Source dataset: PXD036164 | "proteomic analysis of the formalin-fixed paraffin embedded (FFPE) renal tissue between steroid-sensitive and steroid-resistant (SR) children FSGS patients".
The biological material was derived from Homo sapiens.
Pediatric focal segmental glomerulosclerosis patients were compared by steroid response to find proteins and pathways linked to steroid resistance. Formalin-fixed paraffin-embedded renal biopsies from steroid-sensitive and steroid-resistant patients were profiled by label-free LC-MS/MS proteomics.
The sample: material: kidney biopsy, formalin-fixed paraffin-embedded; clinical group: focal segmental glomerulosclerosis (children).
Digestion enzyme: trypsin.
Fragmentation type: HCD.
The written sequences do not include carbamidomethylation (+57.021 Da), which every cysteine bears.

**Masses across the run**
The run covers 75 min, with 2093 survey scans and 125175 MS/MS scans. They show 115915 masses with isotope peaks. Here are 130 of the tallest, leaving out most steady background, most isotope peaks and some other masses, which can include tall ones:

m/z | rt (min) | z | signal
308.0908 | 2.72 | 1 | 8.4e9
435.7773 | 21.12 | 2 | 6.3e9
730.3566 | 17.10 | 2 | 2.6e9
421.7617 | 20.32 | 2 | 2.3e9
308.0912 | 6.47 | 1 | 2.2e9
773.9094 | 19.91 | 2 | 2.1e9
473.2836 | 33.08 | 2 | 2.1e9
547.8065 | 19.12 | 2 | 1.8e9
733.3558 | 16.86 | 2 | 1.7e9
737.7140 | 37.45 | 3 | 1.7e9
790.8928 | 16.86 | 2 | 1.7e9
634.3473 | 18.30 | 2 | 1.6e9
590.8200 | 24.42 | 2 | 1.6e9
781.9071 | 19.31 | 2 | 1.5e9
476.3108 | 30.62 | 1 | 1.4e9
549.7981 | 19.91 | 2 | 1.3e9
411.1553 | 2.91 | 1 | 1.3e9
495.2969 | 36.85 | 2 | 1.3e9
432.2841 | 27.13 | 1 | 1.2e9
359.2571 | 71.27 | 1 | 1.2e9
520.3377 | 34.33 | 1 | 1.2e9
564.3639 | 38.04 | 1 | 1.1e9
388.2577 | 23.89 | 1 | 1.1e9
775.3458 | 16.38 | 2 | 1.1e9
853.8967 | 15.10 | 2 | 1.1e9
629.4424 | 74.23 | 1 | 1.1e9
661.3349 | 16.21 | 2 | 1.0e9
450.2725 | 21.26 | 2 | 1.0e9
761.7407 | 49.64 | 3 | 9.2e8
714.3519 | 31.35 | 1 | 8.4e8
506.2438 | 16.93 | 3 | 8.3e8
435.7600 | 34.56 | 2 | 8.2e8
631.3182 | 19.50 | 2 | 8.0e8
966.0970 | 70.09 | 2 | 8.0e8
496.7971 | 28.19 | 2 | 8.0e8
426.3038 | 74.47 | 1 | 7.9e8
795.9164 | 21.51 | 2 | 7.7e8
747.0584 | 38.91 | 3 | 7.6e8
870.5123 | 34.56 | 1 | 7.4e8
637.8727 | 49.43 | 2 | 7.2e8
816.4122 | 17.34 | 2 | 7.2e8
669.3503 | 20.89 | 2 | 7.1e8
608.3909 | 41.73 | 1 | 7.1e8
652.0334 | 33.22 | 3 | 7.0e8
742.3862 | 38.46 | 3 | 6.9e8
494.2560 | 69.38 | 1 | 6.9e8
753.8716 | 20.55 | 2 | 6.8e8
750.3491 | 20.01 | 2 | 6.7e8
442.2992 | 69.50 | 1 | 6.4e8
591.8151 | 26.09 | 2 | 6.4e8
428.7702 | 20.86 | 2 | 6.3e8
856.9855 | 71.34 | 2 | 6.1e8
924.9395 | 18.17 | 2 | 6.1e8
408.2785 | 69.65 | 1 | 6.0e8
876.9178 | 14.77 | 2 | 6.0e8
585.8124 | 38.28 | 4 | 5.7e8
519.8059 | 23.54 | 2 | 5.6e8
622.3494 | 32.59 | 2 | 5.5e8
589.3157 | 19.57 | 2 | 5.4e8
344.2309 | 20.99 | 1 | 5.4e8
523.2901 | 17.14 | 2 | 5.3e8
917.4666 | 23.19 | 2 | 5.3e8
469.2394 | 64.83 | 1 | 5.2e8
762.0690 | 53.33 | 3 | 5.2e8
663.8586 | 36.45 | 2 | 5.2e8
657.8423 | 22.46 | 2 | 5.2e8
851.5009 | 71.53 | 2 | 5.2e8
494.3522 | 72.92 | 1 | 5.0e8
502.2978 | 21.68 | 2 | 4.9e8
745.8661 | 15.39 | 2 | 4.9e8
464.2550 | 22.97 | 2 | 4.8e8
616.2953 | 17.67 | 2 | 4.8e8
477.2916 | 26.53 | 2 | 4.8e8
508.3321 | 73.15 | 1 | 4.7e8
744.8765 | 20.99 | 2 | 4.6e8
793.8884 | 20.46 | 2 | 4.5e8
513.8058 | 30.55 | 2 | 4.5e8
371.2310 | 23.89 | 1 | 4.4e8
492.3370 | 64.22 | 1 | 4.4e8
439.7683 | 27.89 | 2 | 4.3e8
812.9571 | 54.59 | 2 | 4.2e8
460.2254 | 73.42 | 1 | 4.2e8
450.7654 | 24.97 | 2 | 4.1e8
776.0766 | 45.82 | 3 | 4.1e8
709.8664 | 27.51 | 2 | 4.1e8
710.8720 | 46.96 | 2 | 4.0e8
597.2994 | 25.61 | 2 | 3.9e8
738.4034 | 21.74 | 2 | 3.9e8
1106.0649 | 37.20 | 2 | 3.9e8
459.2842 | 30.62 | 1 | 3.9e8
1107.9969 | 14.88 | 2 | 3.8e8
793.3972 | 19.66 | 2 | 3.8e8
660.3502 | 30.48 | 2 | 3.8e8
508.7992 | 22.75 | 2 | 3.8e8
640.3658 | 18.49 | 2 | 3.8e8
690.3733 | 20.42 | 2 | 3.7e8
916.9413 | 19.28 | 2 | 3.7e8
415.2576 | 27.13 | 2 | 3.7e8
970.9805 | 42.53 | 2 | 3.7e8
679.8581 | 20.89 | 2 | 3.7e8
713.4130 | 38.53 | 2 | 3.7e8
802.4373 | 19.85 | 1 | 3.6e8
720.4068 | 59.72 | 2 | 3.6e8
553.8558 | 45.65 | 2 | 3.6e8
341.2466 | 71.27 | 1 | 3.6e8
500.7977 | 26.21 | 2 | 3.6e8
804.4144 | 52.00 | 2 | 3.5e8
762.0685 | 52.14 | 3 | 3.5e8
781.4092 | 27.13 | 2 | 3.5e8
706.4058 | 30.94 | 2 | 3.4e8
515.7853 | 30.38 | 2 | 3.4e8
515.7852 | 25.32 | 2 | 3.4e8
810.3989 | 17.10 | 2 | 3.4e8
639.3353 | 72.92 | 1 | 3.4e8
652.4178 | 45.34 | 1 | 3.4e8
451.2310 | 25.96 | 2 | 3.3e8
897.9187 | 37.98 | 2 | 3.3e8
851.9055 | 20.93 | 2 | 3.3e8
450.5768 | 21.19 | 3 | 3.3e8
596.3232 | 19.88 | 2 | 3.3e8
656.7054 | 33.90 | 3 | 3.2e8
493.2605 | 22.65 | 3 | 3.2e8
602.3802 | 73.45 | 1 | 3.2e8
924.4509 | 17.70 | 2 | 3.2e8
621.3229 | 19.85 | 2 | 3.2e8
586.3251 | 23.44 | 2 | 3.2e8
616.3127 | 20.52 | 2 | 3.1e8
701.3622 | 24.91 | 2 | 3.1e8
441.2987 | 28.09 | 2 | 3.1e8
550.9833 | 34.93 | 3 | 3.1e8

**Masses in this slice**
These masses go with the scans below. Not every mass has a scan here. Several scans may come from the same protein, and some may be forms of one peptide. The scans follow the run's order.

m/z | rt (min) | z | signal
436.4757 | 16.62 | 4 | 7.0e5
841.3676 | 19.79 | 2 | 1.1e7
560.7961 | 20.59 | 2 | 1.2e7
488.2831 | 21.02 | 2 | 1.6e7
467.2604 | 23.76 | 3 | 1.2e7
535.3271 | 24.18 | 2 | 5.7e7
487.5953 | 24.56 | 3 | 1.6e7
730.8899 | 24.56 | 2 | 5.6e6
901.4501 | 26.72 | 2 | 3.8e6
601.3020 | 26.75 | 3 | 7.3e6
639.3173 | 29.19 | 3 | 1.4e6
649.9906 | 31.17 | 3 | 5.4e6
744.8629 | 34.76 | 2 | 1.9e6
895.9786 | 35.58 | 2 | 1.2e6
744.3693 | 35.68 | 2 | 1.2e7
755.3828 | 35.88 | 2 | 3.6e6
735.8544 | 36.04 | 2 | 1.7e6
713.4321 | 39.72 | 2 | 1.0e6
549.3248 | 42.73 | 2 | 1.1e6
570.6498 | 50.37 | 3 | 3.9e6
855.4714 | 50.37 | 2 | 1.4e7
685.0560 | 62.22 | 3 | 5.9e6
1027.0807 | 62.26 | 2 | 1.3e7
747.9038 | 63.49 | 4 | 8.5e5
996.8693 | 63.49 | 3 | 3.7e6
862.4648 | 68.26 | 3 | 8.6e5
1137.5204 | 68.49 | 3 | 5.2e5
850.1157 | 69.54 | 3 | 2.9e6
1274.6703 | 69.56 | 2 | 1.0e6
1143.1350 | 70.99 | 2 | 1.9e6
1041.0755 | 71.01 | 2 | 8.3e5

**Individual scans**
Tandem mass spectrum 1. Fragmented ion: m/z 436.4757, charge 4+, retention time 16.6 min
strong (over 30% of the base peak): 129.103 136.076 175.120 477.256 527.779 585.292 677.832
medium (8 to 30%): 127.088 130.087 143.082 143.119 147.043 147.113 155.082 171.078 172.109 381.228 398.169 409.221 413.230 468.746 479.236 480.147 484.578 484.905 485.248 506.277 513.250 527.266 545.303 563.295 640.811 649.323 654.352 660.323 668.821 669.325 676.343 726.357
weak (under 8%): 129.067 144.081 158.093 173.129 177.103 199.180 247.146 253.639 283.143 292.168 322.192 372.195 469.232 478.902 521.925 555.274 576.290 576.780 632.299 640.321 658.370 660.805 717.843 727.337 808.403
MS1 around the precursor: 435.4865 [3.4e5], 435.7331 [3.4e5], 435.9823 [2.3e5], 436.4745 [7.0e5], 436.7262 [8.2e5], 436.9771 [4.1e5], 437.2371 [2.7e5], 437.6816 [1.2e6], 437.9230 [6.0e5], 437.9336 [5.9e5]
Explained peaks: 175.120 = y1, 322.192 = y2, 409.221 = y3, 506.277 = y4, 253.639 = y4++, 413.230 = y6++, 477.256 = y7++, 527.779 = y8++, 585.292 = y9++, 649.323 = y10++, 677.832 = y11++, 726.357 = y12++, 484.578 = y12+++, 527.266 = y13+++, 292.168 = b2, 158.093 = y1-NH3, 808.403 = y6-NH3, 468.746 = y7-NH3++, 576.290 = y9-H2O++, 576.780 = y9-NH3++, 640.321 = y10-H2O++, 640.811 = y10-NH3++, 668.821 = y11-H2O++, 669.325 = y11-NH3++, 717.843 = y12-NH3++, 372.195 = b3-NH3, 127.088 = internal-PG-CO, 155.082 = internal-PG, 283.143 = internal-PGQ, 398.169 = internal-PGQD, 136.076 = imm(Y)
Candidate peptides: {"YKPGQDTQYRPSFR": "99%"}
Source protein: Dimethylglycine dehydrogenase, mitochondrial (DMGDH, Q9UI17)

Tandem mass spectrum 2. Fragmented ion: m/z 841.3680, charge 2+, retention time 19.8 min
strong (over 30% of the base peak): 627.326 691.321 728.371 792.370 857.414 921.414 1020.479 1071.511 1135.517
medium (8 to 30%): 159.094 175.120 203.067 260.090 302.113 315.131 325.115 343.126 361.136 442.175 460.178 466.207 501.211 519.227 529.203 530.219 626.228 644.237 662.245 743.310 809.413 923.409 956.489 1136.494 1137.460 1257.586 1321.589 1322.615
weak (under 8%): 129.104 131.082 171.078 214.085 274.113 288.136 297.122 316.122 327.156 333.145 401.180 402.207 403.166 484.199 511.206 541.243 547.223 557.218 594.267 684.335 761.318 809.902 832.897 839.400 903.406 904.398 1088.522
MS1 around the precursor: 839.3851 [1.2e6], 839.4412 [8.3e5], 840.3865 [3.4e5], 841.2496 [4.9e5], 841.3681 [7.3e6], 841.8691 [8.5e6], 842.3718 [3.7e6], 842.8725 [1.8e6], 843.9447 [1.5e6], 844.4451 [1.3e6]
Explained peaks: 175.120 = y1, 466.207 = y4, 594.267 = y5, 691.321 = y6, 792.370 = y7, 921.414 = y8, 1020.479 = y9, 1135.517 = y10, 1321.589 = y11, 203.067 = b2, 260.090 = b3, 361.136 = b4, 547.223 = b5, 662.245 = b6, 761.318 = b7, 627.326 = y6-CH4SO, 728.371 = y7-CH4SO, 857.414 = y8-CH4SO, 903.406 = y8-H2O, 904.398 = y8-NH3, 956.489 = y9-CH4SO, 1071.511 = y10-CH4SO, 1257.586 = y11-CH4SO, 343.126 = b4-H2O, 529.203 = b5-H2O, 644.237 = b6-H2O, 743.310 = b7-H2O, 333.145 = a4, 288.136 = internal-TW, 302.113 = internal-WD, 401.180 = internal-WDV, 403.166 = internal-TWD, 159.094 = imm(W)
Candidate peptides: {"SDGTWDVETPQGSM(+15.99)R": "99%"}
Source protein: Dimethylglycine dehydrogenase, mitochondrial (DMGDH, Q9UI17)

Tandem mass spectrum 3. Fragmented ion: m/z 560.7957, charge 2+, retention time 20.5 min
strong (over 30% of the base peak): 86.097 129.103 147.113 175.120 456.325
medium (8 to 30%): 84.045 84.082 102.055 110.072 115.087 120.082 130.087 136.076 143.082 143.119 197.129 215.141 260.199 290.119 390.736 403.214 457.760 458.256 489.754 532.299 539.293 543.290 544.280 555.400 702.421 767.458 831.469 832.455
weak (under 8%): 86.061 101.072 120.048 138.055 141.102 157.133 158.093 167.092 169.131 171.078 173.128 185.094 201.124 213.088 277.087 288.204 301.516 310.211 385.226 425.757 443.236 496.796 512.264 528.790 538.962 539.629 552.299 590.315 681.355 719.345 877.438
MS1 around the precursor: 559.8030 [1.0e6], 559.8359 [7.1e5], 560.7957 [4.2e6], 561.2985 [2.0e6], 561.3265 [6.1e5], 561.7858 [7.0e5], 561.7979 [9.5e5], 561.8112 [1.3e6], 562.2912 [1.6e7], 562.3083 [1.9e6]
Explained peaks: 147.113 = y1, 260.199 = y2, 456.325 = y4, 555.400 = y5, 702.421 = y6, 831.469 = y7, 489.754 = y8++, 143.082 = b2, 290.119 = b3, 129.103 = y1-H2O, 130.087 = y1-NH3, 457.760 = y8-CH4SO++, 115.087 = a2, 443.236 = internal-M(+15.99)VPV, 84.045 = imm(E-H2O), 84.082 = imm(K-NH3), 86.097 = imm(L/I), 102.055 = imm(E)
Candidate peptides: {"AAM(+15.99)EM(+15.99)VPVLK": "99%"}
Source protein: Dimethylglycine dehydrogenase, mitochondrial (DMGDH, Q9UI17)

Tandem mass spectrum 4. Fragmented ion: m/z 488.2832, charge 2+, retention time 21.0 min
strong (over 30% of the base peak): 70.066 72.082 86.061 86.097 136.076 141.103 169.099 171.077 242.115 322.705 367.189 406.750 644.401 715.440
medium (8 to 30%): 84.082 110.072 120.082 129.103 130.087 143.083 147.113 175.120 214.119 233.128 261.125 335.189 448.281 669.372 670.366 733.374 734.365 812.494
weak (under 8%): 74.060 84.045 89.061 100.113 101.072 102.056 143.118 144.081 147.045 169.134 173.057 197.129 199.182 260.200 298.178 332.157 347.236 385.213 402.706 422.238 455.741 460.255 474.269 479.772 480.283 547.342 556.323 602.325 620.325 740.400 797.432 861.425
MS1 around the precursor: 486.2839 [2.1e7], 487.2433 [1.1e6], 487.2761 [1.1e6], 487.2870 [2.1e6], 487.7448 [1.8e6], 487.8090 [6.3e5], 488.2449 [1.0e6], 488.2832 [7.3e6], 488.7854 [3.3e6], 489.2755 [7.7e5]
Explained peaks: 147.113 = y1, 260.200 = y2, 347.236 = y3, 448.281 = y4, 547.342 = y5, 644.401 = y6, 322.705 = y6++, 715.440 = y7, 812.494 = y8, 406.750 = y8++, 261.125 = b2, 129.103 = y1-H2O, 130.087 = y1-NH3, 233.128 = a2, 479.772 = precursor-NH3++, 141.103 = internal-PA-CO, 169.099 = internal-PA, 169.134 = internal-PV-CO, 197.129 = internal-PV, 298.178 = internal-PVT, 385.213 = internal-PVTS, 70.066 = imm(P), 72.082 = imm(V), 74.060 = imm(T), 84.082 = imm(K-NH3), 86.097 = imm(L/I), 136.076 = imm(Y)
Candidate peptides: {"YPAPVTSLK": "99%"}
Source protein: Dimethylglycine dehydrogenase, mitochondrial (DMGDH, Q9UI17)

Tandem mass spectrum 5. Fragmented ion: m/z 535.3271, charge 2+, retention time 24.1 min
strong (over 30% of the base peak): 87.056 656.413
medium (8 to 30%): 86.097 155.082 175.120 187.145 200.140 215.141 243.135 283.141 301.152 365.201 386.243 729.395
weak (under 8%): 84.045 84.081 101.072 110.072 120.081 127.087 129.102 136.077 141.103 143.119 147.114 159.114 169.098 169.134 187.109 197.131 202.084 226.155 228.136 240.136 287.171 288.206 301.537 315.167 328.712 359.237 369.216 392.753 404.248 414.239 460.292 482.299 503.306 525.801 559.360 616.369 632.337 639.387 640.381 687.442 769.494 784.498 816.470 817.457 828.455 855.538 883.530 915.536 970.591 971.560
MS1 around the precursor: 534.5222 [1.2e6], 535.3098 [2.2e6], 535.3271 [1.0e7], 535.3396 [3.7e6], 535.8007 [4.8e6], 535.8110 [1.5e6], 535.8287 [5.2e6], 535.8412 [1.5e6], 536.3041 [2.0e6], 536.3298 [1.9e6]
Explained peaks: 175.120 = y1, 288.206 = y2, 359.237 = y3, 460.292 = y4, 559.360 = y5, 656.413 = y6, 328.712 = y6++, 769.494 = y7, 883.530 = y8, 970.591 = y9, 187.109 = b2, 301.152 = b3, 414.239 = b4, 639.387 = y6-NH3, 169.098 = b2-H2O, 283.141 = b3-H2O, 159.114 = a2, 386.243 = a4, 169.134 = internal-PV-CO, 197.131 = internal-PV, 200.140 = internal-NI-CO, 202.084 = internal-SN, 228.136 = internal-NI, 315.167 = internal-SNI, 369.216 = internal-PVTA, 482.299 = internal-PVTAI, 86.097 = imm(L/I), 87.056 = imm(N)
Candidate peptides: {"VSNIPVTAIR": "99%"}
Source protein: Dimethylglycine dehydrogenase, mitochondrial (DMGDH, Q9UI17)

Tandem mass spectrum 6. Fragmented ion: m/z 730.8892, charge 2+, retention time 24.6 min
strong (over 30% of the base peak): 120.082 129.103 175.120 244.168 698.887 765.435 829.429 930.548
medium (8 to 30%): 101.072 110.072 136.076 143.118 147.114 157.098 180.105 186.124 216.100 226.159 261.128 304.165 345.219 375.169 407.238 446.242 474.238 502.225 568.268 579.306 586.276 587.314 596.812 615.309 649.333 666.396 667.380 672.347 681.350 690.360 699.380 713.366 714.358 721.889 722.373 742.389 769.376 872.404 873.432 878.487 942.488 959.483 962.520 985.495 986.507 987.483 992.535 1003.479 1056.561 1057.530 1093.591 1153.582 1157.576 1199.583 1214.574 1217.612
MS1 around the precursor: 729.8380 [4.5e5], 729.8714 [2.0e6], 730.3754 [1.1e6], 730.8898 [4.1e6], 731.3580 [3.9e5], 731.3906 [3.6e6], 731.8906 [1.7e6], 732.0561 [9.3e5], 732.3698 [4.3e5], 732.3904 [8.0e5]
Explained peaks: 147.114 = y1, 244.168 = y2, 345.219 = y3, 742.389 = y6, 829.429 = y7, 1056.561 = y9, 579.306 = y10++, 681.350 = y12++, 157.098 = b2, 304.165 = b3, 1003.479 = b9, 1217.612 = b11, 587.314 = y5-H2O, 765.435 = y7-CH4SO, 672.347 = y12-H2O++, 502.225 = b5-NH3, 615.309 = b6-NH3, 1199.583 = b11-H2O, 649.333 = b12-NH3++, 129.103 = a2, 698.887 = precursor-CH4SO++, 721.889 = precursor-H2O++, 722.373 = precursor-NH3++, 216.100 = internal-TN, 261.128 = internal-M(+15.99)L, 110.072 = imm(H), 120.082 = imm(F)
Candidate peptides: {"VGFTNISHM(+15.99)LTPK": "99%"}
Source protein: Dimethylglycine dehydrogenase, mitochondrial (DMGDH, Q9UI17)

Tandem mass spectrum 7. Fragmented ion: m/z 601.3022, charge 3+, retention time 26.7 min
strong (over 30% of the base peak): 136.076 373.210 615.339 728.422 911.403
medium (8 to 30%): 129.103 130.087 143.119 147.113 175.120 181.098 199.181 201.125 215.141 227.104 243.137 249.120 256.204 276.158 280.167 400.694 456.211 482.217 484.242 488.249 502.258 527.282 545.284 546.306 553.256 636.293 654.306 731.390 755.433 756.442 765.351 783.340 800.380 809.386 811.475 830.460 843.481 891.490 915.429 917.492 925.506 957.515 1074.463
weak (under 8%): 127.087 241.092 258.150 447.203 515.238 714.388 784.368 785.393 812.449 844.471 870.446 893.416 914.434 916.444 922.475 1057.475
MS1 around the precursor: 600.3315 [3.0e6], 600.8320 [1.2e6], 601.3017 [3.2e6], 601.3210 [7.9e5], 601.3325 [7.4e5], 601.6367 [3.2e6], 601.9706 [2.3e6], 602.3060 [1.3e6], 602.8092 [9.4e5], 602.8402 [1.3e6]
Explained peaks: 147.113 = y1, 276.158 = y2, 373.210 = y3, 502.258 = y4, 615.339 = y5, 728.422 = y6, 891.490 = y7, 482.217 = b4, 553.256 = b5, 654.306 = b6, 783.340 = b7, 911.403 = b8, 456.211 = b8++, 1074.463 = b9, 129.103 = y1-H2O, 130.087 = y1-NH3, 258.150 = y2-H2O, 484.242 = y4-H2O, 636.293 = b6-H2O, 447.203 = b8-H2O++, 215.141 = internal-IE-CO, 227.104 = internal-EP, 243.137 = internal-IE, 136.076 = imm(Y)
Candidate peptides: {"TGWHATEQYLIEPEK": "99%"}
Source protein: Dimethylglycine dehydrogenase, mitochondrial (DMGDH, Q9UI17)

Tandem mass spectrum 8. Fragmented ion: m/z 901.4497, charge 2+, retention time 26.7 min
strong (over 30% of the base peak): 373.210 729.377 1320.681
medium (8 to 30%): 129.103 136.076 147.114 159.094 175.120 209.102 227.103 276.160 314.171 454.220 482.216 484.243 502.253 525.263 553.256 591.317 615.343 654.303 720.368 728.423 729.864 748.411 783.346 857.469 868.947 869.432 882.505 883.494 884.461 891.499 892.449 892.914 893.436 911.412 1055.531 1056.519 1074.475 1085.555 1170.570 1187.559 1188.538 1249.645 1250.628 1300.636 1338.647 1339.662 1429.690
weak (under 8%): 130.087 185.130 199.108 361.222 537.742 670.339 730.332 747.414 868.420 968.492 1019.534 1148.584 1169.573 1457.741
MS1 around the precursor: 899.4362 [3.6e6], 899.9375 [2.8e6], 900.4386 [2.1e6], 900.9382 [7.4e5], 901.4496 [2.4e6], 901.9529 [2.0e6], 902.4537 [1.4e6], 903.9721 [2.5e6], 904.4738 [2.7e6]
Same neutral mass as scan 7, at another charge and at about the same time. Shared peaks include that scan's b9, y1, y2, y3, y4, y5, y6 and y7.
Explained peaks: 147.114 = y1, 276.160 = y2, 373.210 = y3, 502.253 = y4, 615.343 = y5, 728.423 = y6, 891.499 = y7, 1019.534 = y8, 1148.584 = y9, 1249.645 = y10, 1320.681 = y11, 1457.741 = y12, 729.377 = y12++, 482.216 = b4, 553.256 = b5, 654.303 = b6, 783.346 = b7, 911.412 = b8, 1074.475 = b9, 537.742 = b9++, 1187.559 = b10, 1300.636 = b11, 1429.690 = b12, 129.103 = y1-H2O, 130.087 = y1-NH3, 484.243 = y4-H2O, 720.368 = y12-H2O++, 525.263 = a5, 892.449 = precursor-H2O++, 892.914 = precursor-NH3++, 199.108 = internal-EP-CO, 227.103 = internal-EP, 136.076 = imm(Y), 159.094 = imm(W)
Candidate peptides: {"TGWHATEQYLIEPEK": "99%"}
Source protein: Dimethylglycine dehydrogenase, mitochondrial (DMGDH, Q9UI17)

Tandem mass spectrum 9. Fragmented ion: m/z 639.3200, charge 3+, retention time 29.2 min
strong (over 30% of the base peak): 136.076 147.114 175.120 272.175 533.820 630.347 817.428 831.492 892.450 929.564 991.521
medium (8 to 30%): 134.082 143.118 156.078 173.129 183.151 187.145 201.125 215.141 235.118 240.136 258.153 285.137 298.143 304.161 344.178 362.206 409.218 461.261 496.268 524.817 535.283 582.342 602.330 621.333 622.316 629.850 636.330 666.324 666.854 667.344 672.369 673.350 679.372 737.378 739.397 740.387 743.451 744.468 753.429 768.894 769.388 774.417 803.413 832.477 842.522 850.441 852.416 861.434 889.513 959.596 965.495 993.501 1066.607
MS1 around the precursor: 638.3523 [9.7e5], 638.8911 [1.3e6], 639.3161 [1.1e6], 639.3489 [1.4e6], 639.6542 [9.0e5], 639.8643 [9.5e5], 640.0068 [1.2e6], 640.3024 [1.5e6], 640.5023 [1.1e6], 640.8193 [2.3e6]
Explained peaks: 175.120 = y1, 304.161 = y2, 672.369 = y5, 892.450 = y7, 991.521 = y8, 496.268 = y8++, 666.854 = y11++, 740.387 = y12++, 768.894 = y13++, 850.441 = y14++, 817.428 = y6-H2O, 409.218 = y6-H2O++, 136.076 = imm(Y)
Candidate peptides: {"ESYGFNNIVGYPK(+14.02)EER": "60%", "ESYGFNNIVGYPKE(+14.02)ER": "20%", "anything else": "20%"}
Source protein: Dimethylglycine dehydrogenase, mitochondrial (DMGDH, Q9UI17)

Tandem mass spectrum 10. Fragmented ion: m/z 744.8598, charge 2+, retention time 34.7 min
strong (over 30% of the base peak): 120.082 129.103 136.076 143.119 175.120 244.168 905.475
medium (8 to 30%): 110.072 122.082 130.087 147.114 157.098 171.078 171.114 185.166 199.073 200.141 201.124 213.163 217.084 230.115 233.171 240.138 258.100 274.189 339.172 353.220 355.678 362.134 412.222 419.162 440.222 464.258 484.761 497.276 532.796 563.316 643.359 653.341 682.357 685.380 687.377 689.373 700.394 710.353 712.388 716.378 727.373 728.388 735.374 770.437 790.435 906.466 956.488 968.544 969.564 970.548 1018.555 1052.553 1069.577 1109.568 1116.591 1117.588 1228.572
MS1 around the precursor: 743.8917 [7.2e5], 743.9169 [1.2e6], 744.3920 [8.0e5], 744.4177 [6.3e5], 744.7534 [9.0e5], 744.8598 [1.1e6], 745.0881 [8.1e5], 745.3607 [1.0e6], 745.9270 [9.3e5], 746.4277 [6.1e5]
Explained peaks: 147.114 = y1, 244.168 = y2, 464.258 = y4, 563.316 = y5, 790.435 = y7, 905.475 = y8, 1052.553 = y9, 1109.568 = y10, 217.084 = b2, 129.103 = y1-H2O, 130.087 = y1-NH3, 199.073 = b2-H2O, 362.134 = b3-H2O, 419.162 = b4-H2O, 120.082 = imm(F), 136.076 = imm(Y)
Candidate peptides: {"ESYGFN(+0.98)NIVGYPK": "50%", "ESYGFNN(+0.98)IVGYPK": "45%"}
Source protein: Dimethylglycine dehydrogenase, mitochondrial (DMGDH, Q9UI17)

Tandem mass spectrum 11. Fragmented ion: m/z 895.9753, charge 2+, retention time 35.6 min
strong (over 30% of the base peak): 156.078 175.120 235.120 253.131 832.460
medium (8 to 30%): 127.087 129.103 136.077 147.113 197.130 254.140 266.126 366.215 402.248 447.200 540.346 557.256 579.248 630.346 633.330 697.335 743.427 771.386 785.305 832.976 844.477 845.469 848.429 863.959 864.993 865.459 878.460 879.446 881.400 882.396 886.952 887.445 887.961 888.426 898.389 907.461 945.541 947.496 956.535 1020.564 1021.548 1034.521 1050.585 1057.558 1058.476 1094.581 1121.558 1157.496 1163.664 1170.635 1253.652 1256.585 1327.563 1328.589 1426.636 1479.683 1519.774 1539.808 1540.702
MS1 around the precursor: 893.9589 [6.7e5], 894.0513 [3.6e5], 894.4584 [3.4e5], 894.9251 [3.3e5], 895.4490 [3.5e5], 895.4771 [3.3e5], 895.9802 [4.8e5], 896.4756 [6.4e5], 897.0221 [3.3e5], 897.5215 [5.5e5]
Explained peaks: none made
Candidate peptides: unassigned

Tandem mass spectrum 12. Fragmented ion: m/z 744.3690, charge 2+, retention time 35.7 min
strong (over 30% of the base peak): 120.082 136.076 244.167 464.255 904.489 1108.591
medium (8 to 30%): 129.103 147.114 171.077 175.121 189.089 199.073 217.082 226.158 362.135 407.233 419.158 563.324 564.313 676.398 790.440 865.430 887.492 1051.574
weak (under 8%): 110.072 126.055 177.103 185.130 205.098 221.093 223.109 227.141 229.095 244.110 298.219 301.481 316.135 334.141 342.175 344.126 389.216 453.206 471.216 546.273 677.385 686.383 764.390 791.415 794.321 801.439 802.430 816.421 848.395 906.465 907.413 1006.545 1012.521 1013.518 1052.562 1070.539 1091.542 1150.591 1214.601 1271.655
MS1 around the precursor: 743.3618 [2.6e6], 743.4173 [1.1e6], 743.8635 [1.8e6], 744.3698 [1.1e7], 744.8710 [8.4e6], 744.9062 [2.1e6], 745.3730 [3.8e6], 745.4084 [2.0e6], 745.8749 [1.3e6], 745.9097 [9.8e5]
Explained peaks: 147.114 = y1, 244.167 = y2, 407.233 = y3, 464.255 = y4, 563.324 = y5, 676.398 = y6, 790.440 = y7, 904.489 = y8, 1051.574 = y9, 1108.591 = y10, 1271.655 = y11, 217.082 = b2, 129.103 = y1-H2O, 226.158 = y2-H2O, 227.141 = y2-NH3, 1091.542 = y10-NH3, 546.273 = y10-NH3++, 199.073 = b2-H2O, 362.135 = b3-H2O, 419.158 = b4-H2O, 794.321 = b7-H2O, 907.413 = b8-H2O, 189.089 = a2, 177.103 = internal-GF-CO, 205.098 = internal-GF, 221.093 = internal-YG, 229.095 = internal-NN, 120.082 = imm(F), 136.076 = imm(Y)
Candidate peptides: {"ESYGFNNIVGYPK": "99%"}
Source protein: Dimethylglycine dehydrogenase, mitochondrial (DMGDH, Q9UI17)

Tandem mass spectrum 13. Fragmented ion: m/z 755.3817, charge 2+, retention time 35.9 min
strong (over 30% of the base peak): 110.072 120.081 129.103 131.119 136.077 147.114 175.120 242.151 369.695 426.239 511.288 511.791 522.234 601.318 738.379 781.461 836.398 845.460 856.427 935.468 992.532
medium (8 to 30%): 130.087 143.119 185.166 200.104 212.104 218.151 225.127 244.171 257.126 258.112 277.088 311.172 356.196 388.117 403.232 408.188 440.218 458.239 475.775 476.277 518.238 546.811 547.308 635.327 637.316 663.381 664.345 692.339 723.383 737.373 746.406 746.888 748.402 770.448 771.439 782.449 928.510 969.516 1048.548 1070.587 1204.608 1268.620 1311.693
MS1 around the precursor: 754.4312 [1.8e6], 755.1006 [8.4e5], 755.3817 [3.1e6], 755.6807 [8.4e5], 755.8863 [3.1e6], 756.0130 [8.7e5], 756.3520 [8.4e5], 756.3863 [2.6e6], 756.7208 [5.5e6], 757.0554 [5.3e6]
Explained peaks: 147.114 = y1, 408.188 = y3, 522.234 = y4, 635.327 = y5, 748.402 = y6, 845.460 = y7, 992.532 = y8, 1268.620 = y10, 242.151 = b2, 518.238 = b4, 129.103 = y1-H2O, 130.087 = y1-NH3, 458.239 = y4-CH4SO, 781.461 = y7-CH4SO, 1204.608 = y10-CH4SO, 225.127 = b2-NH3, 723.383 = precursor-CH4SO++, 120.081 = imm(F)
Candidate peptides: {"IQEM(+15.99)FPLLNM(+15.99)NK": "99%"}
Source protein: Dimethylglycine dehydrogenase, mitochondrial (DMGDH, Q9UI17)

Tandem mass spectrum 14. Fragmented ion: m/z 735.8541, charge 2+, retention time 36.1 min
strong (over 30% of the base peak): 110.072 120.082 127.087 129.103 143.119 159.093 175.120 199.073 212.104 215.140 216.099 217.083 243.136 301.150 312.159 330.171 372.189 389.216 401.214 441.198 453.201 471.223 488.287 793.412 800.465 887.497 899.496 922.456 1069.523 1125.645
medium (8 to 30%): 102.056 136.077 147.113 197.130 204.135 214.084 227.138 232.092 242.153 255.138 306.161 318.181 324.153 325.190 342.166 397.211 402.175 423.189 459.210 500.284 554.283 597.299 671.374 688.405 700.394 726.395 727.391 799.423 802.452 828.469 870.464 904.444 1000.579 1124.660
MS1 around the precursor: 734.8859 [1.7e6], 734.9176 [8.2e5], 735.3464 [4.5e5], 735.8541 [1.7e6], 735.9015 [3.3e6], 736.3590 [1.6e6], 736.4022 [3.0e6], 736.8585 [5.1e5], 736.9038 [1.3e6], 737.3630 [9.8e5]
Explained peaks: 147.113 = y1, 597.299 = y5, 793.412 = y7, 397.211 = y7++, 922.456 = y8, 1069.523 = y9, 216.099 = b2, 402.175 = b3, 129.103 = y1-H2O, 904.444 = y8-H2O, 199.073 = b2-NH3, 102.056 = imm(E), 120.082 = imm(F), 136.077 = imm(Y), 159.093 = imm(W)
Candidate peptides: {"TNWFEPVGSE(+14.02)YK": "80%", "anything else": "20%"}
Source protein: Dimethylglycine dehydrogenase, mitochondrial (DMGDH, Q9UI17), if the peptide is right

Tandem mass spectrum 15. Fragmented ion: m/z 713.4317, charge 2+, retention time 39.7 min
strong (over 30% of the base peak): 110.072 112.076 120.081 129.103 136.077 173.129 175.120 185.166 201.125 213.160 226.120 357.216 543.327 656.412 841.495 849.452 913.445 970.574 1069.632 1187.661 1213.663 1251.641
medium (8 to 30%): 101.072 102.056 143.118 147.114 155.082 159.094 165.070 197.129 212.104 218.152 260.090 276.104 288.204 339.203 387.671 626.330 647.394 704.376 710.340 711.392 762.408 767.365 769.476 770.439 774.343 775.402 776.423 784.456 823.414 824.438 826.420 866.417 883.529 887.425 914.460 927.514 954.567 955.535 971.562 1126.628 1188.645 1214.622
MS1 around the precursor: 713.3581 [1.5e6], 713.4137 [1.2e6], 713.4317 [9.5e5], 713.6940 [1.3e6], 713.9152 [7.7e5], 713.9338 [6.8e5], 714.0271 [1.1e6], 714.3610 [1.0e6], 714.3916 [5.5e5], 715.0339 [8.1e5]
Against scan 5, the neutral mass is about 356.21 Da heavier. The peaks in common include scan 5's y1, y2, y6, y8 and y9. Shifted by that mass: scan 5's b4 to 770.439 (b7 here).
Explained peaks: 175.120 = y1, 288.204 = y2, 656.412 = y6, 883.529 = y8, 970.574 = y9, 1069.632 = y10, 201.125 = b2, 357.216 = b3, 770.439 = b7, 339.203 = b3-H2O, 173.129 = a2
Candidate peptides: {"SLK(+27.99)VSNIPVTAIR": "85%", "anything else": "15%"}
Source protein: Dimethylglycine dehydrogenase, mitochondrial (DMGDH, Q9UI17)

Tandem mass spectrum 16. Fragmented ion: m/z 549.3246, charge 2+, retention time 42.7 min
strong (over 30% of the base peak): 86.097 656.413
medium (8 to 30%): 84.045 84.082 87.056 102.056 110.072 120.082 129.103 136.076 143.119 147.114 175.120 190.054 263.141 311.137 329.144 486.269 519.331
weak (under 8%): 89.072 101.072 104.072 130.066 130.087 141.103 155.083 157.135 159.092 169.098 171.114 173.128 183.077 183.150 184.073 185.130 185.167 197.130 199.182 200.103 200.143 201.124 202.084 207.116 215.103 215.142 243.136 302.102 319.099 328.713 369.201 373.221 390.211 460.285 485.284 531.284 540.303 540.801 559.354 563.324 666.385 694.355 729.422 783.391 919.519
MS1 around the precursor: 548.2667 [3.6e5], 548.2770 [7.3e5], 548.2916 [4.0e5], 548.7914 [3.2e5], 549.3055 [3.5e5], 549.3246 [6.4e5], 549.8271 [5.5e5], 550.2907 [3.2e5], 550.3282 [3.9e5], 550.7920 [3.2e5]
Against scan 5, the neutral mass is about 28.00 Da heavier. The peaks in common include scan 5's y1, y4, y5, y6 and y6++. Shifted by that mass: scan 5's b2 to 215.103, b3 to 329.144.
Explained peaks: 175.120 = y1, 460.285 = y4, 559.354 = y5, 656.413 = y6, 328.713 = y6++, 215.103 = b2, 329.144 = b3, 311.137 = b3-H2O, 540.801 = precursor-NH3++, 86.097 = imm(L/I), 87.056 = imm(N)
Candidate peptides: {"(+27.99)-VSNIPVTAIR": "85%", "anything else": "15%"}
Source protein: Dimethylglycine dehydrogenase, mitochondrial (DMGDH, Q9UI17)

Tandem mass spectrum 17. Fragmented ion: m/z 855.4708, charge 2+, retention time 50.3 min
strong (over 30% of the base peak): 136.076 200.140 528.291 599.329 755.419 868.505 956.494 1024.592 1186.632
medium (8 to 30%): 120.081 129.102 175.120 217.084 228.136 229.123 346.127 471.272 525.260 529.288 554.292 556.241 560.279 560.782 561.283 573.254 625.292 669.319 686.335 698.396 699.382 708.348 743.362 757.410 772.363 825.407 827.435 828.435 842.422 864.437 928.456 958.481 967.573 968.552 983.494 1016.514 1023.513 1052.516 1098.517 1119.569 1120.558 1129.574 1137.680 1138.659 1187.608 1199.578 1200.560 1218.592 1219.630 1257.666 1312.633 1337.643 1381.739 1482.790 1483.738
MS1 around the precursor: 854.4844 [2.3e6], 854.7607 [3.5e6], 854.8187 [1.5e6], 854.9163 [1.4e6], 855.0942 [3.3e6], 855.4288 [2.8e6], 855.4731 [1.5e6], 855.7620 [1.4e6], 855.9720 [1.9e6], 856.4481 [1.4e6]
Explained peaks: 175.120 = y1, 471.272 = y4, 528.291 = y5, 599.329 = y6, 698.396 = y7, 755.419 = y8, 868.505 = y9, 967.573 = y10, 1024.592 = y11, 1137.680 = y12, 1381.739 = y14, 1482.790 = y15, 228.136 = b2, 573.254 = b5, 686.335 = b6, 743.362 = b7, 842.422 = b8, 669.319 = b6-NH3, 825.407 = b8-NH3, 200.140 = a2, 217.084 = internal-TD, 346.127 = internal-TDE
Candidate peptides: {"NITDELGVLGVAGPQAR": "99%"}
Source protein: Dimethylglycine dehydrogenase, mitochondrial (DMGDH, Q9UI17)

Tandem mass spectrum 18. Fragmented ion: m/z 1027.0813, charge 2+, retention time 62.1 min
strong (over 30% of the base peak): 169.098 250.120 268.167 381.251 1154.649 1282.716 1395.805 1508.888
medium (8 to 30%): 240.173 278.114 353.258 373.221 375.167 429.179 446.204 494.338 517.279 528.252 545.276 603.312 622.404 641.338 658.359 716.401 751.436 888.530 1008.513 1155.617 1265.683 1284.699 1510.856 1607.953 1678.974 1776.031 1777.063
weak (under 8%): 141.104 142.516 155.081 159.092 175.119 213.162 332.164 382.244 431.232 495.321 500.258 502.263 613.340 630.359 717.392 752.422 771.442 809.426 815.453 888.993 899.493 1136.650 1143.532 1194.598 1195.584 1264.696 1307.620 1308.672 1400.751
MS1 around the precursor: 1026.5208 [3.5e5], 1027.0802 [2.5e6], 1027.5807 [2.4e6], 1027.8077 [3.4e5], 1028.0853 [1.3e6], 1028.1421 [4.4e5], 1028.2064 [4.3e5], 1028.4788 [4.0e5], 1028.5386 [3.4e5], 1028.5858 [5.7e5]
Explained peaks: 175.119 = y1, 373.221 = y3, 502.263 = y4, 603.312 = y5, 716.401 = y6, 815.453 = y7, 1154.649 = y10, 1282.716 = y11, 1395.805 = y12, 1508.888 = y13, 1607.953 = y14, 1678.974 = y15, 1776.031 = y16, 888.530 = y16++, 278.114 = b2, 375.167 = b3, 446.204 = b4, 545.276 = b5, 658.359 = b6, 771.442 = b7, 899.493 = b8, 1136.650 = y10-H2O, 1264.696 = y11-H2O, 1265.683 = y11-NH3, 429.179 = b4-NH3, 528.252 = b5-NH3, 641.338 = b6-NH3, 250.120 = a2, 517.279 = a5, 630.359 = a6, 141.104 = internal-PA-CO, 169.098 = internal-PA, 213.162 = internal-VI, 268.167 = internal-PAV, 332.164 = internal-YPA, 381.251 = internal-PAVI, 431.232 = internal-YPAV, 494.338 = internal-PAVII
Candidate peptides: {"NYPAVIIQEPLVLTEPTR": "99%"}
Source protein: Dimethylglycine dehydrogenase, mitochondrial (DMGDH, Q9UI17)

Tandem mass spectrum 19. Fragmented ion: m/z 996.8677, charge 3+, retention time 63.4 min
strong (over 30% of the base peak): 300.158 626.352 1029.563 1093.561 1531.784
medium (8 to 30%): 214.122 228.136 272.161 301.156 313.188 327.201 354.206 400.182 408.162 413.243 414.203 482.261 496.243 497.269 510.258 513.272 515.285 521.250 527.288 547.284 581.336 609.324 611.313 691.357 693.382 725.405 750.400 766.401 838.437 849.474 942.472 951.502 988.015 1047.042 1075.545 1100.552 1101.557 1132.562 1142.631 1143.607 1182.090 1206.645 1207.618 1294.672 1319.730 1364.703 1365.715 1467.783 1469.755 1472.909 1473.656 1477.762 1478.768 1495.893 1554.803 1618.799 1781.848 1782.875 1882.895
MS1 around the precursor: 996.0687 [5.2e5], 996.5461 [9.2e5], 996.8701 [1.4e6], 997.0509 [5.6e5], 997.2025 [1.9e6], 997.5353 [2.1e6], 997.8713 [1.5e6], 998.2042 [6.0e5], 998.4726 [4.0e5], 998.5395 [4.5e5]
Explained peaks: 693.382 = y6, 750.400 = y7, 849.474 = y8, 1093.561 = y10, 547.284 = y10++, 1206.645 = y11, 1319.730 = y12, 1531.784 = y14, 766.401 = y14++, 1047.042 = y19++, 1075.545 = y20++, 1132.562 = y21++, 1182.090 = y22++, 300.158 = b3, 413.243 = b4, 527.288 = b5, 626.352 = b6, 725.405 = b7, 1554.803 = b15, 1029.563 = y10-CH4SO, 515.285 = y10-CH4SO++, 510.258 = b5-NH3, 609.324 = b6-NH3, 272.161 = a3, 228.136 = internal-IN, 313.188 = internal-NVV, 327.201 = internal-INV
Candidate peptides: {"ADIINVVNGPITYSPDILPM(+15.99)VGPHQGVR": "99%"}
Source protein: Dimethylglycine dehydrogenase, mitochondrial (DMGDH, Q9UI17)

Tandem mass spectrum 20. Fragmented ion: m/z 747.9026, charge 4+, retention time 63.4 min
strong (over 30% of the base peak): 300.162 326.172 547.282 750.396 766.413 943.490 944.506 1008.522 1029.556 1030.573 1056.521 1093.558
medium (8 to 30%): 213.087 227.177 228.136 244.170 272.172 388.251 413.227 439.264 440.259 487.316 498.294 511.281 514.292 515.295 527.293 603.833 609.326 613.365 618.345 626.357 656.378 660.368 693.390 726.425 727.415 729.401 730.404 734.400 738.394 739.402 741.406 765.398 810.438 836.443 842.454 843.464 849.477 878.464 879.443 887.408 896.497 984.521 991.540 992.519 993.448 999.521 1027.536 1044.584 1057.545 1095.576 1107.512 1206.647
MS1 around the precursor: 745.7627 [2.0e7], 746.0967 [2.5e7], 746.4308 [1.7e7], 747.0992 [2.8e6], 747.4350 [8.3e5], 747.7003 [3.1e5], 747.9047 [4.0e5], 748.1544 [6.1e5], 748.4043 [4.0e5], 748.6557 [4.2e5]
The same neutral mass as scan 19, at another charge and at about the same time. The peaks in common include scan 19's b6, y6, y7, y8, y10, y10++, y11 and y14++.
Explained peaks: 693.390 = y6, 750.396 = y7, 849.477 = y8, 1093.558 = y10, 547.282 = y10++, 1206.647 = y11, 603.833 = y11++, 660.368 = y12++, 766.413 = y14++, 511.281 = y14+++, 300.162 = b3, 527.293 = b5, 626.357 = b6, 896.497 = b9, 609.326 = b6-NH3, 878.464 = b9-H2O, 879.443 = b9-NH3, 326.172 = internal-PDI
Candidate peptides: {"ADIINVVNGPITYSPDILPM(+15.99)VGPHQGVR": "90%"}
Source protein: Dimethylglycine dehydrogenase, mitochondrial (DMGDH, Q9UI17)

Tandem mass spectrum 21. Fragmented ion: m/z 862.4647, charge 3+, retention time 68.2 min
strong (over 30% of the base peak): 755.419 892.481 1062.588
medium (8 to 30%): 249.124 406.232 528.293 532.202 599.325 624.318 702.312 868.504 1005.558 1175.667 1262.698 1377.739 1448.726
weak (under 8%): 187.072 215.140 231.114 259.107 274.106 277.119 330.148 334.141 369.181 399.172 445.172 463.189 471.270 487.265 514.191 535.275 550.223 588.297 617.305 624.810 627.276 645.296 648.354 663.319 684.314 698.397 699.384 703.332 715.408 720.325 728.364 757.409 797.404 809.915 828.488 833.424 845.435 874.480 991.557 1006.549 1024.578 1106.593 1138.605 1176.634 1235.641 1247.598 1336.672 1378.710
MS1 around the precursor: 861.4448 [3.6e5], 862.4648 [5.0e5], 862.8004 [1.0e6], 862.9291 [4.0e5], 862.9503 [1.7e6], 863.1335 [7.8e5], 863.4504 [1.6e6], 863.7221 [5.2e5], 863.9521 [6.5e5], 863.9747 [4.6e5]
Explained peaks: 471.270 = y4, 528.293 = y5, 599.325 = y6, 698.397 = y7, 755.419 = y8, 868.504 = y9, 1024.578 = y11, 809.915 = b15++, 1106.593 = b22++
Candidate peptides: {"GGYDVEIK(+14.02)NITDELGVLGVAGPQAR": "15%", "GGYDVEIKNITDE(+14.02)LGVLGVAGPQAR": "5%", "GGYDVE(+14.02)IKNITDELGVLGVAGPQAR": "5%", "anything else": "75%"}
Source protein: Dimethylglycine dehydrogenase, mitochondrial (DMGDH, Q9UI17), if the peptide is right

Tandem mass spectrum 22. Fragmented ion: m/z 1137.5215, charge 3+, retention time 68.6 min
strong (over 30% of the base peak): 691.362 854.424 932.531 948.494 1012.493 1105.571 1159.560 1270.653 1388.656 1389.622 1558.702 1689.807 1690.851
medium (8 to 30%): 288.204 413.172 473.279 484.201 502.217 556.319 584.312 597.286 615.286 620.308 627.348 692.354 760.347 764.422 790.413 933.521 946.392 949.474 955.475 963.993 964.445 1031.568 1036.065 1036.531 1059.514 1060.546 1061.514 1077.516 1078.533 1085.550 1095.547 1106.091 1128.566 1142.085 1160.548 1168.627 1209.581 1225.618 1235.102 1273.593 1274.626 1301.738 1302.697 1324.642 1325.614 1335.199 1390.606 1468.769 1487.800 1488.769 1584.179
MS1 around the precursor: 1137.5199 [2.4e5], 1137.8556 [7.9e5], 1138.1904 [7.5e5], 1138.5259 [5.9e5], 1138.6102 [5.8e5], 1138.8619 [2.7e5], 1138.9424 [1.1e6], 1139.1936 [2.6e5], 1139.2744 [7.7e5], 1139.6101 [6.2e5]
Explained peaks: 288.204 = y2, 473.279 = y4, 620.308 = y5, 691.362 = y6, 854.424 = y7, 955.475 = y8, 1012.493 = y9, 1159.560 = y10, 1273.593 = y11, 1558.702 = y14, 502.217 = b5, 615.286 = b6, 964.445 = b9, 1077.516 = b10, 556.319 = y5-CH4SO, 948.494 = y9-CH4SO, 1324.642 = y12-CH4SO, 1389.622 = y25-H2O++, 413.172 = b4-H2O, 484.201 = b5-H2O, 597.286 = b6-H2O, 760.347 = b7-H2O, 1059.514 = b10-H2O, 1160.548 = b11-CH4SO
Candidate peptides: {"EDSVALYDAIM(+15.99)NAGQEEGIDNFGTYAM(+15.99)NALR": "90%"}
Source protein: Dimethylglycine dehydrogenase, mitochondrial (DMGDH, Q9UI17)

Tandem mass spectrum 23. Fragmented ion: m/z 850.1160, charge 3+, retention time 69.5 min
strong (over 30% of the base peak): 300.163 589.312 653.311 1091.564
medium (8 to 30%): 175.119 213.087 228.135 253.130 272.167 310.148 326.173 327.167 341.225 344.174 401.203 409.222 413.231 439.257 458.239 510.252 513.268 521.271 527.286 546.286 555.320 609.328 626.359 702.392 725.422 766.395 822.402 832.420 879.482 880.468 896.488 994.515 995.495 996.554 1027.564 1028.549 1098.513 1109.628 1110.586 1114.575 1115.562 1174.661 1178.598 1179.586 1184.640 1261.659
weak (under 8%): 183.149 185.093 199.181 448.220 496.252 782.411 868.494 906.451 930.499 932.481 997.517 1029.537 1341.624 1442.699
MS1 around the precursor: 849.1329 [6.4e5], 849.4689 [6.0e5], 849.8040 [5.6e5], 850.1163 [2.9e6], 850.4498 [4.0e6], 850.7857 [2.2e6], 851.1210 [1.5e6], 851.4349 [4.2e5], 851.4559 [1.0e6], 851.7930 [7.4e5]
Compared with scan 19, the neutral mass is about 440.26 Da lighter. Recurring here: scan 19's b3, b5, b6 and b7. Shifted by that mass: that scan's y6 to 253.130 (y2 here), y7 to 310.148 (y3 here), y8 to 409.222 (y4 here), y10 to 653.311 (y6 here), y11 to 766.395 (y7 here).
Explained peaks: 253.130 = y2, 310.148 = y3, 409.222 = y4, 653.311 = y6, 766.395 = y7, 879.482 = y8, 994.515 = y9, 1091.564 = y10, 546.286 = y10++, 1178.598 = y11, 1442.699 = y13, 300.163 = b3, 527.286 = b5, 626.359 = b6, 725.422 = b7, 896.488 = b9, 589.312 = y6-CH4SO, 1027.564 = y10-CH4SO, 510.252 = b5-NH3, 609.328 = b6-NH3, 272.167 = a3, 868.494 = a9, 185.093 = internal-SP, 213.087 = internal-PD, 228.135 = internal-IN, 326.173 = internal-PDI, 439.257 = internal-PDIL
Candidate peptides: {"ADIINVVNGPITYSPDILPM(+15.99)VGPH": "75%", "ADIINVVNGPITYSPDILP(+15.99)MVGPH": "25%"}
Source protein: Dimethylglycine dehydrogenase, mitochondrial (DMGDH, Q9UI17)

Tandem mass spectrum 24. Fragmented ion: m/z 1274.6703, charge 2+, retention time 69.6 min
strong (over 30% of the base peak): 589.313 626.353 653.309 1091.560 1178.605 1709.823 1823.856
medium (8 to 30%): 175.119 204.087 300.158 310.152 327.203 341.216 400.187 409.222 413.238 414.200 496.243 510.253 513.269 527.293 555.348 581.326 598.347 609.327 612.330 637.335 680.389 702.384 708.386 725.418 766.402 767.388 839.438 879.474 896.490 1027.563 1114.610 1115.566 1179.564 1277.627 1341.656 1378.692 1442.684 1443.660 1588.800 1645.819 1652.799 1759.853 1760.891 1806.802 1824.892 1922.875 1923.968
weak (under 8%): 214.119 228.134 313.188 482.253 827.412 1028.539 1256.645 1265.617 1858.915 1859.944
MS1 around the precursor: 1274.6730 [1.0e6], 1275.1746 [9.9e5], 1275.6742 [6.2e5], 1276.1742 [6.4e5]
Compared with scan 19, this peptide measures about 440.26 Da lighter. The peaks in common include that scan's b3, b4, b5, b6 and b7. Shifted by that mass: that scan's y7 to 310.152 (y3 here), y8 to 409.222 (y4 here), y10 to 653.309 (y6 here), y11 to 766.402 (y7 here), y12 to 879.474 (y8 here).
Explained peaks: 310.152 = y3, 409.222 = y4, 653.309 = y6, 766.402 = y7, 879.474 = y8, 1091.560 = y10, 1178.605 = y11, 1341.656 = y12, 1442.684 = y13, 300.158 = b3, 413.238 = b4, 527.293 = b5, 626.353 = b6, 725.418 = b7, 896.490 = b9, 589.313 = y6-CH4SO, 1027.563 = y10-CH4SO, 510.253 = b5-NH3, 609.327 = b6-NH3, 708.386 = b7-NH3, 1652.799 = b16-NH3, 214.119 = internal-NV, 228.134 = internal-IN, 313.188 = internal-NVV, 327.203 = internal-INV
Candidate peptides: {"ADIINVVNGPITYSPDILPM(+15.99)VGPH": "80%", "ADIINVVNGPITYSPDILP(+15.99)MVGPH": "15%"}
Source protein: Dimethylglycine dehydrogenase, mitochondrial (DMGDH, Q9UI17)

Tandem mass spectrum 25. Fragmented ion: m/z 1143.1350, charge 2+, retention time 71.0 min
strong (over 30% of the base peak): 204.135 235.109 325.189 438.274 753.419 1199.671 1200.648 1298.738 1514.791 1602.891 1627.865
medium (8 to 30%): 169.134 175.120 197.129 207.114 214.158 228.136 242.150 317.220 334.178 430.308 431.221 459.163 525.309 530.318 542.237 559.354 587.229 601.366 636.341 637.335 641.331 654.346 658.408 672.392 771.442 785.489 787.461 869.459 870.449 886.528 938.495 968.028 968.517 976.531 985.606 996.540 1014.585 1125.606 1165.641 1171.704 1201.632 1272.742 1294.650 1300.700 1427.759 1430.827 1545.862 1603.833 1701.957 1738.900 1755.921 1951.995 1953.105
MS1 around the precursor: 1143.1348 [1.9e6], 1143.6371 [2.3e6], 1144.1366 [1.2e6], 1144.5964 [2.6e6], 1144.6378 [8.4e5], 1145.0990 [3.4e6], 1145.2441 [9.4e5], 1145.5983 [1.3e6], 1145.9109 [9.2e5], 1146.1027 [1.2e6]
Explained peaks: 204.135 = y2, 317.220 = y3, 430.308 = y4, 559.354 = y5, 658.408 = y6, 787.461 = y7, 886.528 = y8, 1014.585 = y9, 1199.671 = y11, 1298.738 = y12, 1427.759 = y13, 1514.791 = y14, 976.531 = y18++, 235.109 = b2, 334.178 = b3, 771.442 = b7, 968.028 = y18-NH3++, 641.331 = b6-NH3, 1125.606 = b11-H2O, 1951.995 = b18-NH3, 207.114 = a2, 169.134 = internal-VP-CO, 197.129 = internal-VP, 228.136 = internal-VQ, 242.150 = internal-QL, 325.189 = internal-PVQ, 438.274 = internal-PVQL, 525.309 = internal-PVQLS, 654.346 = internal-PVQLSE
Candidate peptides: {"AYVPVQLSEVGQQVEVELLGK": "99%"}
Source protein: Dimethylglycine dehydrogenase, mitochondrial (DMGDH, Q9UI17)

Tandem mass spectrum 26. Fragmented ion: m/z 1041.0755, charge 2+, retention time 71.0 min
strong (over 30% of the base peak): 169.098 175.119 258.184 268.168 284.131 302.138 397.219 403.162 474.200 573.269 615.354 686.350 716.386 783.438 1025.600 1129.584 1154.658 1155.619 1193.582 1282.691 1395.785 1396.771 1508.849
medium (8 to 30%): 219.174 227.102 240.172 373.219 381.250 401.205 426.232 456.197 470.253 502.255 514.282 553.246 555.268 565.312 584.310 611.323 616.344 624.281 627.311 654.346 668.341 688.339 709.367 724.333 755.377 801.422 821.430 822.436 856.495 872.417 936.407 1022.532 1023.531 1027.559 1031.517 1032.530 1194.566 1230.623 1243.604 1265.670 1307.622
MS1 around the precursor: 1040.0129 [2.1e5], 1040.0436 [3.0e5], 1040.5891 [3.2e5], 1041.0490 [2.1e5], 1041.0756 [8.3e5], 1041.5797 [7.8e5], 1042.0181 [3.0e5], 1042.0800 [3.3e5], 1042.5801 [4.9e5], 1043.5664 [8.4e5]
Compared with scan 18, this peptide measures about 27.99 Da heavier. Recurring here: scan 18's y1, y3, y4, y6, y10, y11 and y12. Moved by the same mass: that scan's b3 to 403.162, b4 to 474.200, b5 to 573.269, b6 to 686.350.
Explained peaks: 175.119 = y1, 373.219 = y3, 502.255 = y4, 716.386 = y6, 1025.600 = y9, 1154.658 = y10, 1282.691 = y11, 1395.785 = y12, 1508.849 = y13, 403.162 = b3, 474.200 = b4, 573.269 = b5, 686.350 = b6, 1265.670 = y11-NH3, 456.197 = b4-H2O, 668.341 = b6-H2O, 169.098 = internal-PA, 227.102 = internal-EP, 268.168 = internal-PAV, 381.250 = internal-PAVI
Candidate peptides: {"(+27.99)-NYPAVIIQEPLVLTEPTR": "85%", "anything else": "15%"}
Source protein: Dimethylglycine dehydrogenase, mitochondrial (DMGDH, Q9UI17)

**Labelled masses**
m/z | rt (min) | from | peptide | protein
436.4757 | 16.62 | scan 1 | YKPGQDTQYRPSFR | DMGDH
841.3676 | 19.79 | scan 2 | SDGTWDVETPQGSM(+15.99)R | DMGDH
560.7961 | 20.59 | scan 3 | AAM(+15.99)EM(+15.99)VPVLK | DMGDH
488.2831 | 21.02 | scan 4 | YPAPVTSLK | DMGDH
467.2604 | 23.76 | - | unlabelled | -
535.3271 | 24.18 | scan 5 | VSNIPVTAIR | DMGDH
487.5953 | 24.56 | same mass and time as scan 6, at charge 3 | VGFTNISHM(+15.99)LTPK | DMGDH
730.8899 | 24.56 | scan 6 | VGFTNISHM(+15.99)LTPK | DMGDH
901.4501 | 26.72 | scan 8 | TGWHATEQYLIEPEK | DMGDH
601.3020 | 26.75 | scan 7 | TGWHATEQYLIEPEK | DMGDH
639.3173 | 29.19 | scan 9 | ESYGFNNIVGYPK(+14.02)EER (site uncertain) | DMGDH
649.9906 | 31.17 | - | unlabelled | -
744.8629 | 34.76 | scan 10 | ESYGFN(+0.98)NIVGYPK (site uncertain) | DMGDH
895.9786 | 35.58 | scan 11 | unlabelled | -
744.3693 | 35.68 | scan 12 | ESYGFNNIVGYPK | DMGDH
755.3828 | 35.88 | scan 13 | IQEM(+15.99)FPLLNM(+15.99)NK | DMGDH
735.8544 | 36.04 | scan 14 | TNWFEPVGSE(+14.02)YK (uncertain) | DMGDH, if the peptide is right
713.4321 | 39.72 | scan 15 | SLK(+27.99)VSNIPVTAIR | DMGDH
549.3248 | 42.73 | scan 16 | (+27.99)-VSNIPVTAIR | DMGDH
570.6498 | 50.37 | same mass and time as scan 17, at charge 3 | NITDELGVLGVAGPQAR | DMGDH
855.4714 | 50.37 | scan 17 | NITDELGVLGVAGPQAR | DMGDH
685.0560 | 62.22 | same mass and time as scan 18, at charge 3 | NYPAVIIQEPLVLTEPTR | DMGDH
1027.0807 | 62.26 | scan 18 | NYPAVIIQEPLVLTEPTR | DMGDH
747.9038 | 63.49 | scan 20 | ADIINVVNGPITYSPDILPM(+15.99)VGPHQGVR | DMGDH
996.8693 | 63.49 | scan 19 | ADIINVVNGPITYSPDILPM(+15.99)VGPHQGVR | DMGDH
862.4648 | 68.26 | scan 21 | GGYDVEIK(+14.02)NITDELGVLGVAGPQAR (only a guess) | DMGDH, if the peptide is right
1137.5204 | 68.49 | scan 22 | EDSVALYDAIM(+15.99)NAGQEEGIDNFGTYAM(+15.99)NALR | DMGDH
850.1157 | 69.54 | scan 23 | ADIINVVNGPITYSPDILPM(+15.99)VGPH (site uncertain) | DMGDH
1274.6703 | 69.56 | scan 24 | ADIINVVNGPITYSPDILPM(+15.99)VGPH (site uncertain) | DMGDH
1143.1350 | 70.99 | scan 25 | AYVPVQLSEVGQQVEVELLGK | DMGDH
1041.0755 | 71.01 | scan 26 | (+27.99)-NYPAVIIQEPLVLTEPTR | DMGDH

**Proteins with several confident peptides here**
- Scans 1, 2, 3, 4, 5, 6, 7, 8, 9, 10, 12, 13, 15, 16, 17, 18, 19, 20, 22, 23, 24, 25 and 26: 17 peptides of Dimethylglycine dehydrogenase, mitochondrial (DMGDH, Q9UI17). These scans cover residues 154-180, 215-223, 226-240, 351-360, 362-389, 447-462, 497-510, 562-574, 622-638, 661-673, 689-719 and 816-854 of its 866 residues. Scans 14 and 21 may belong here too.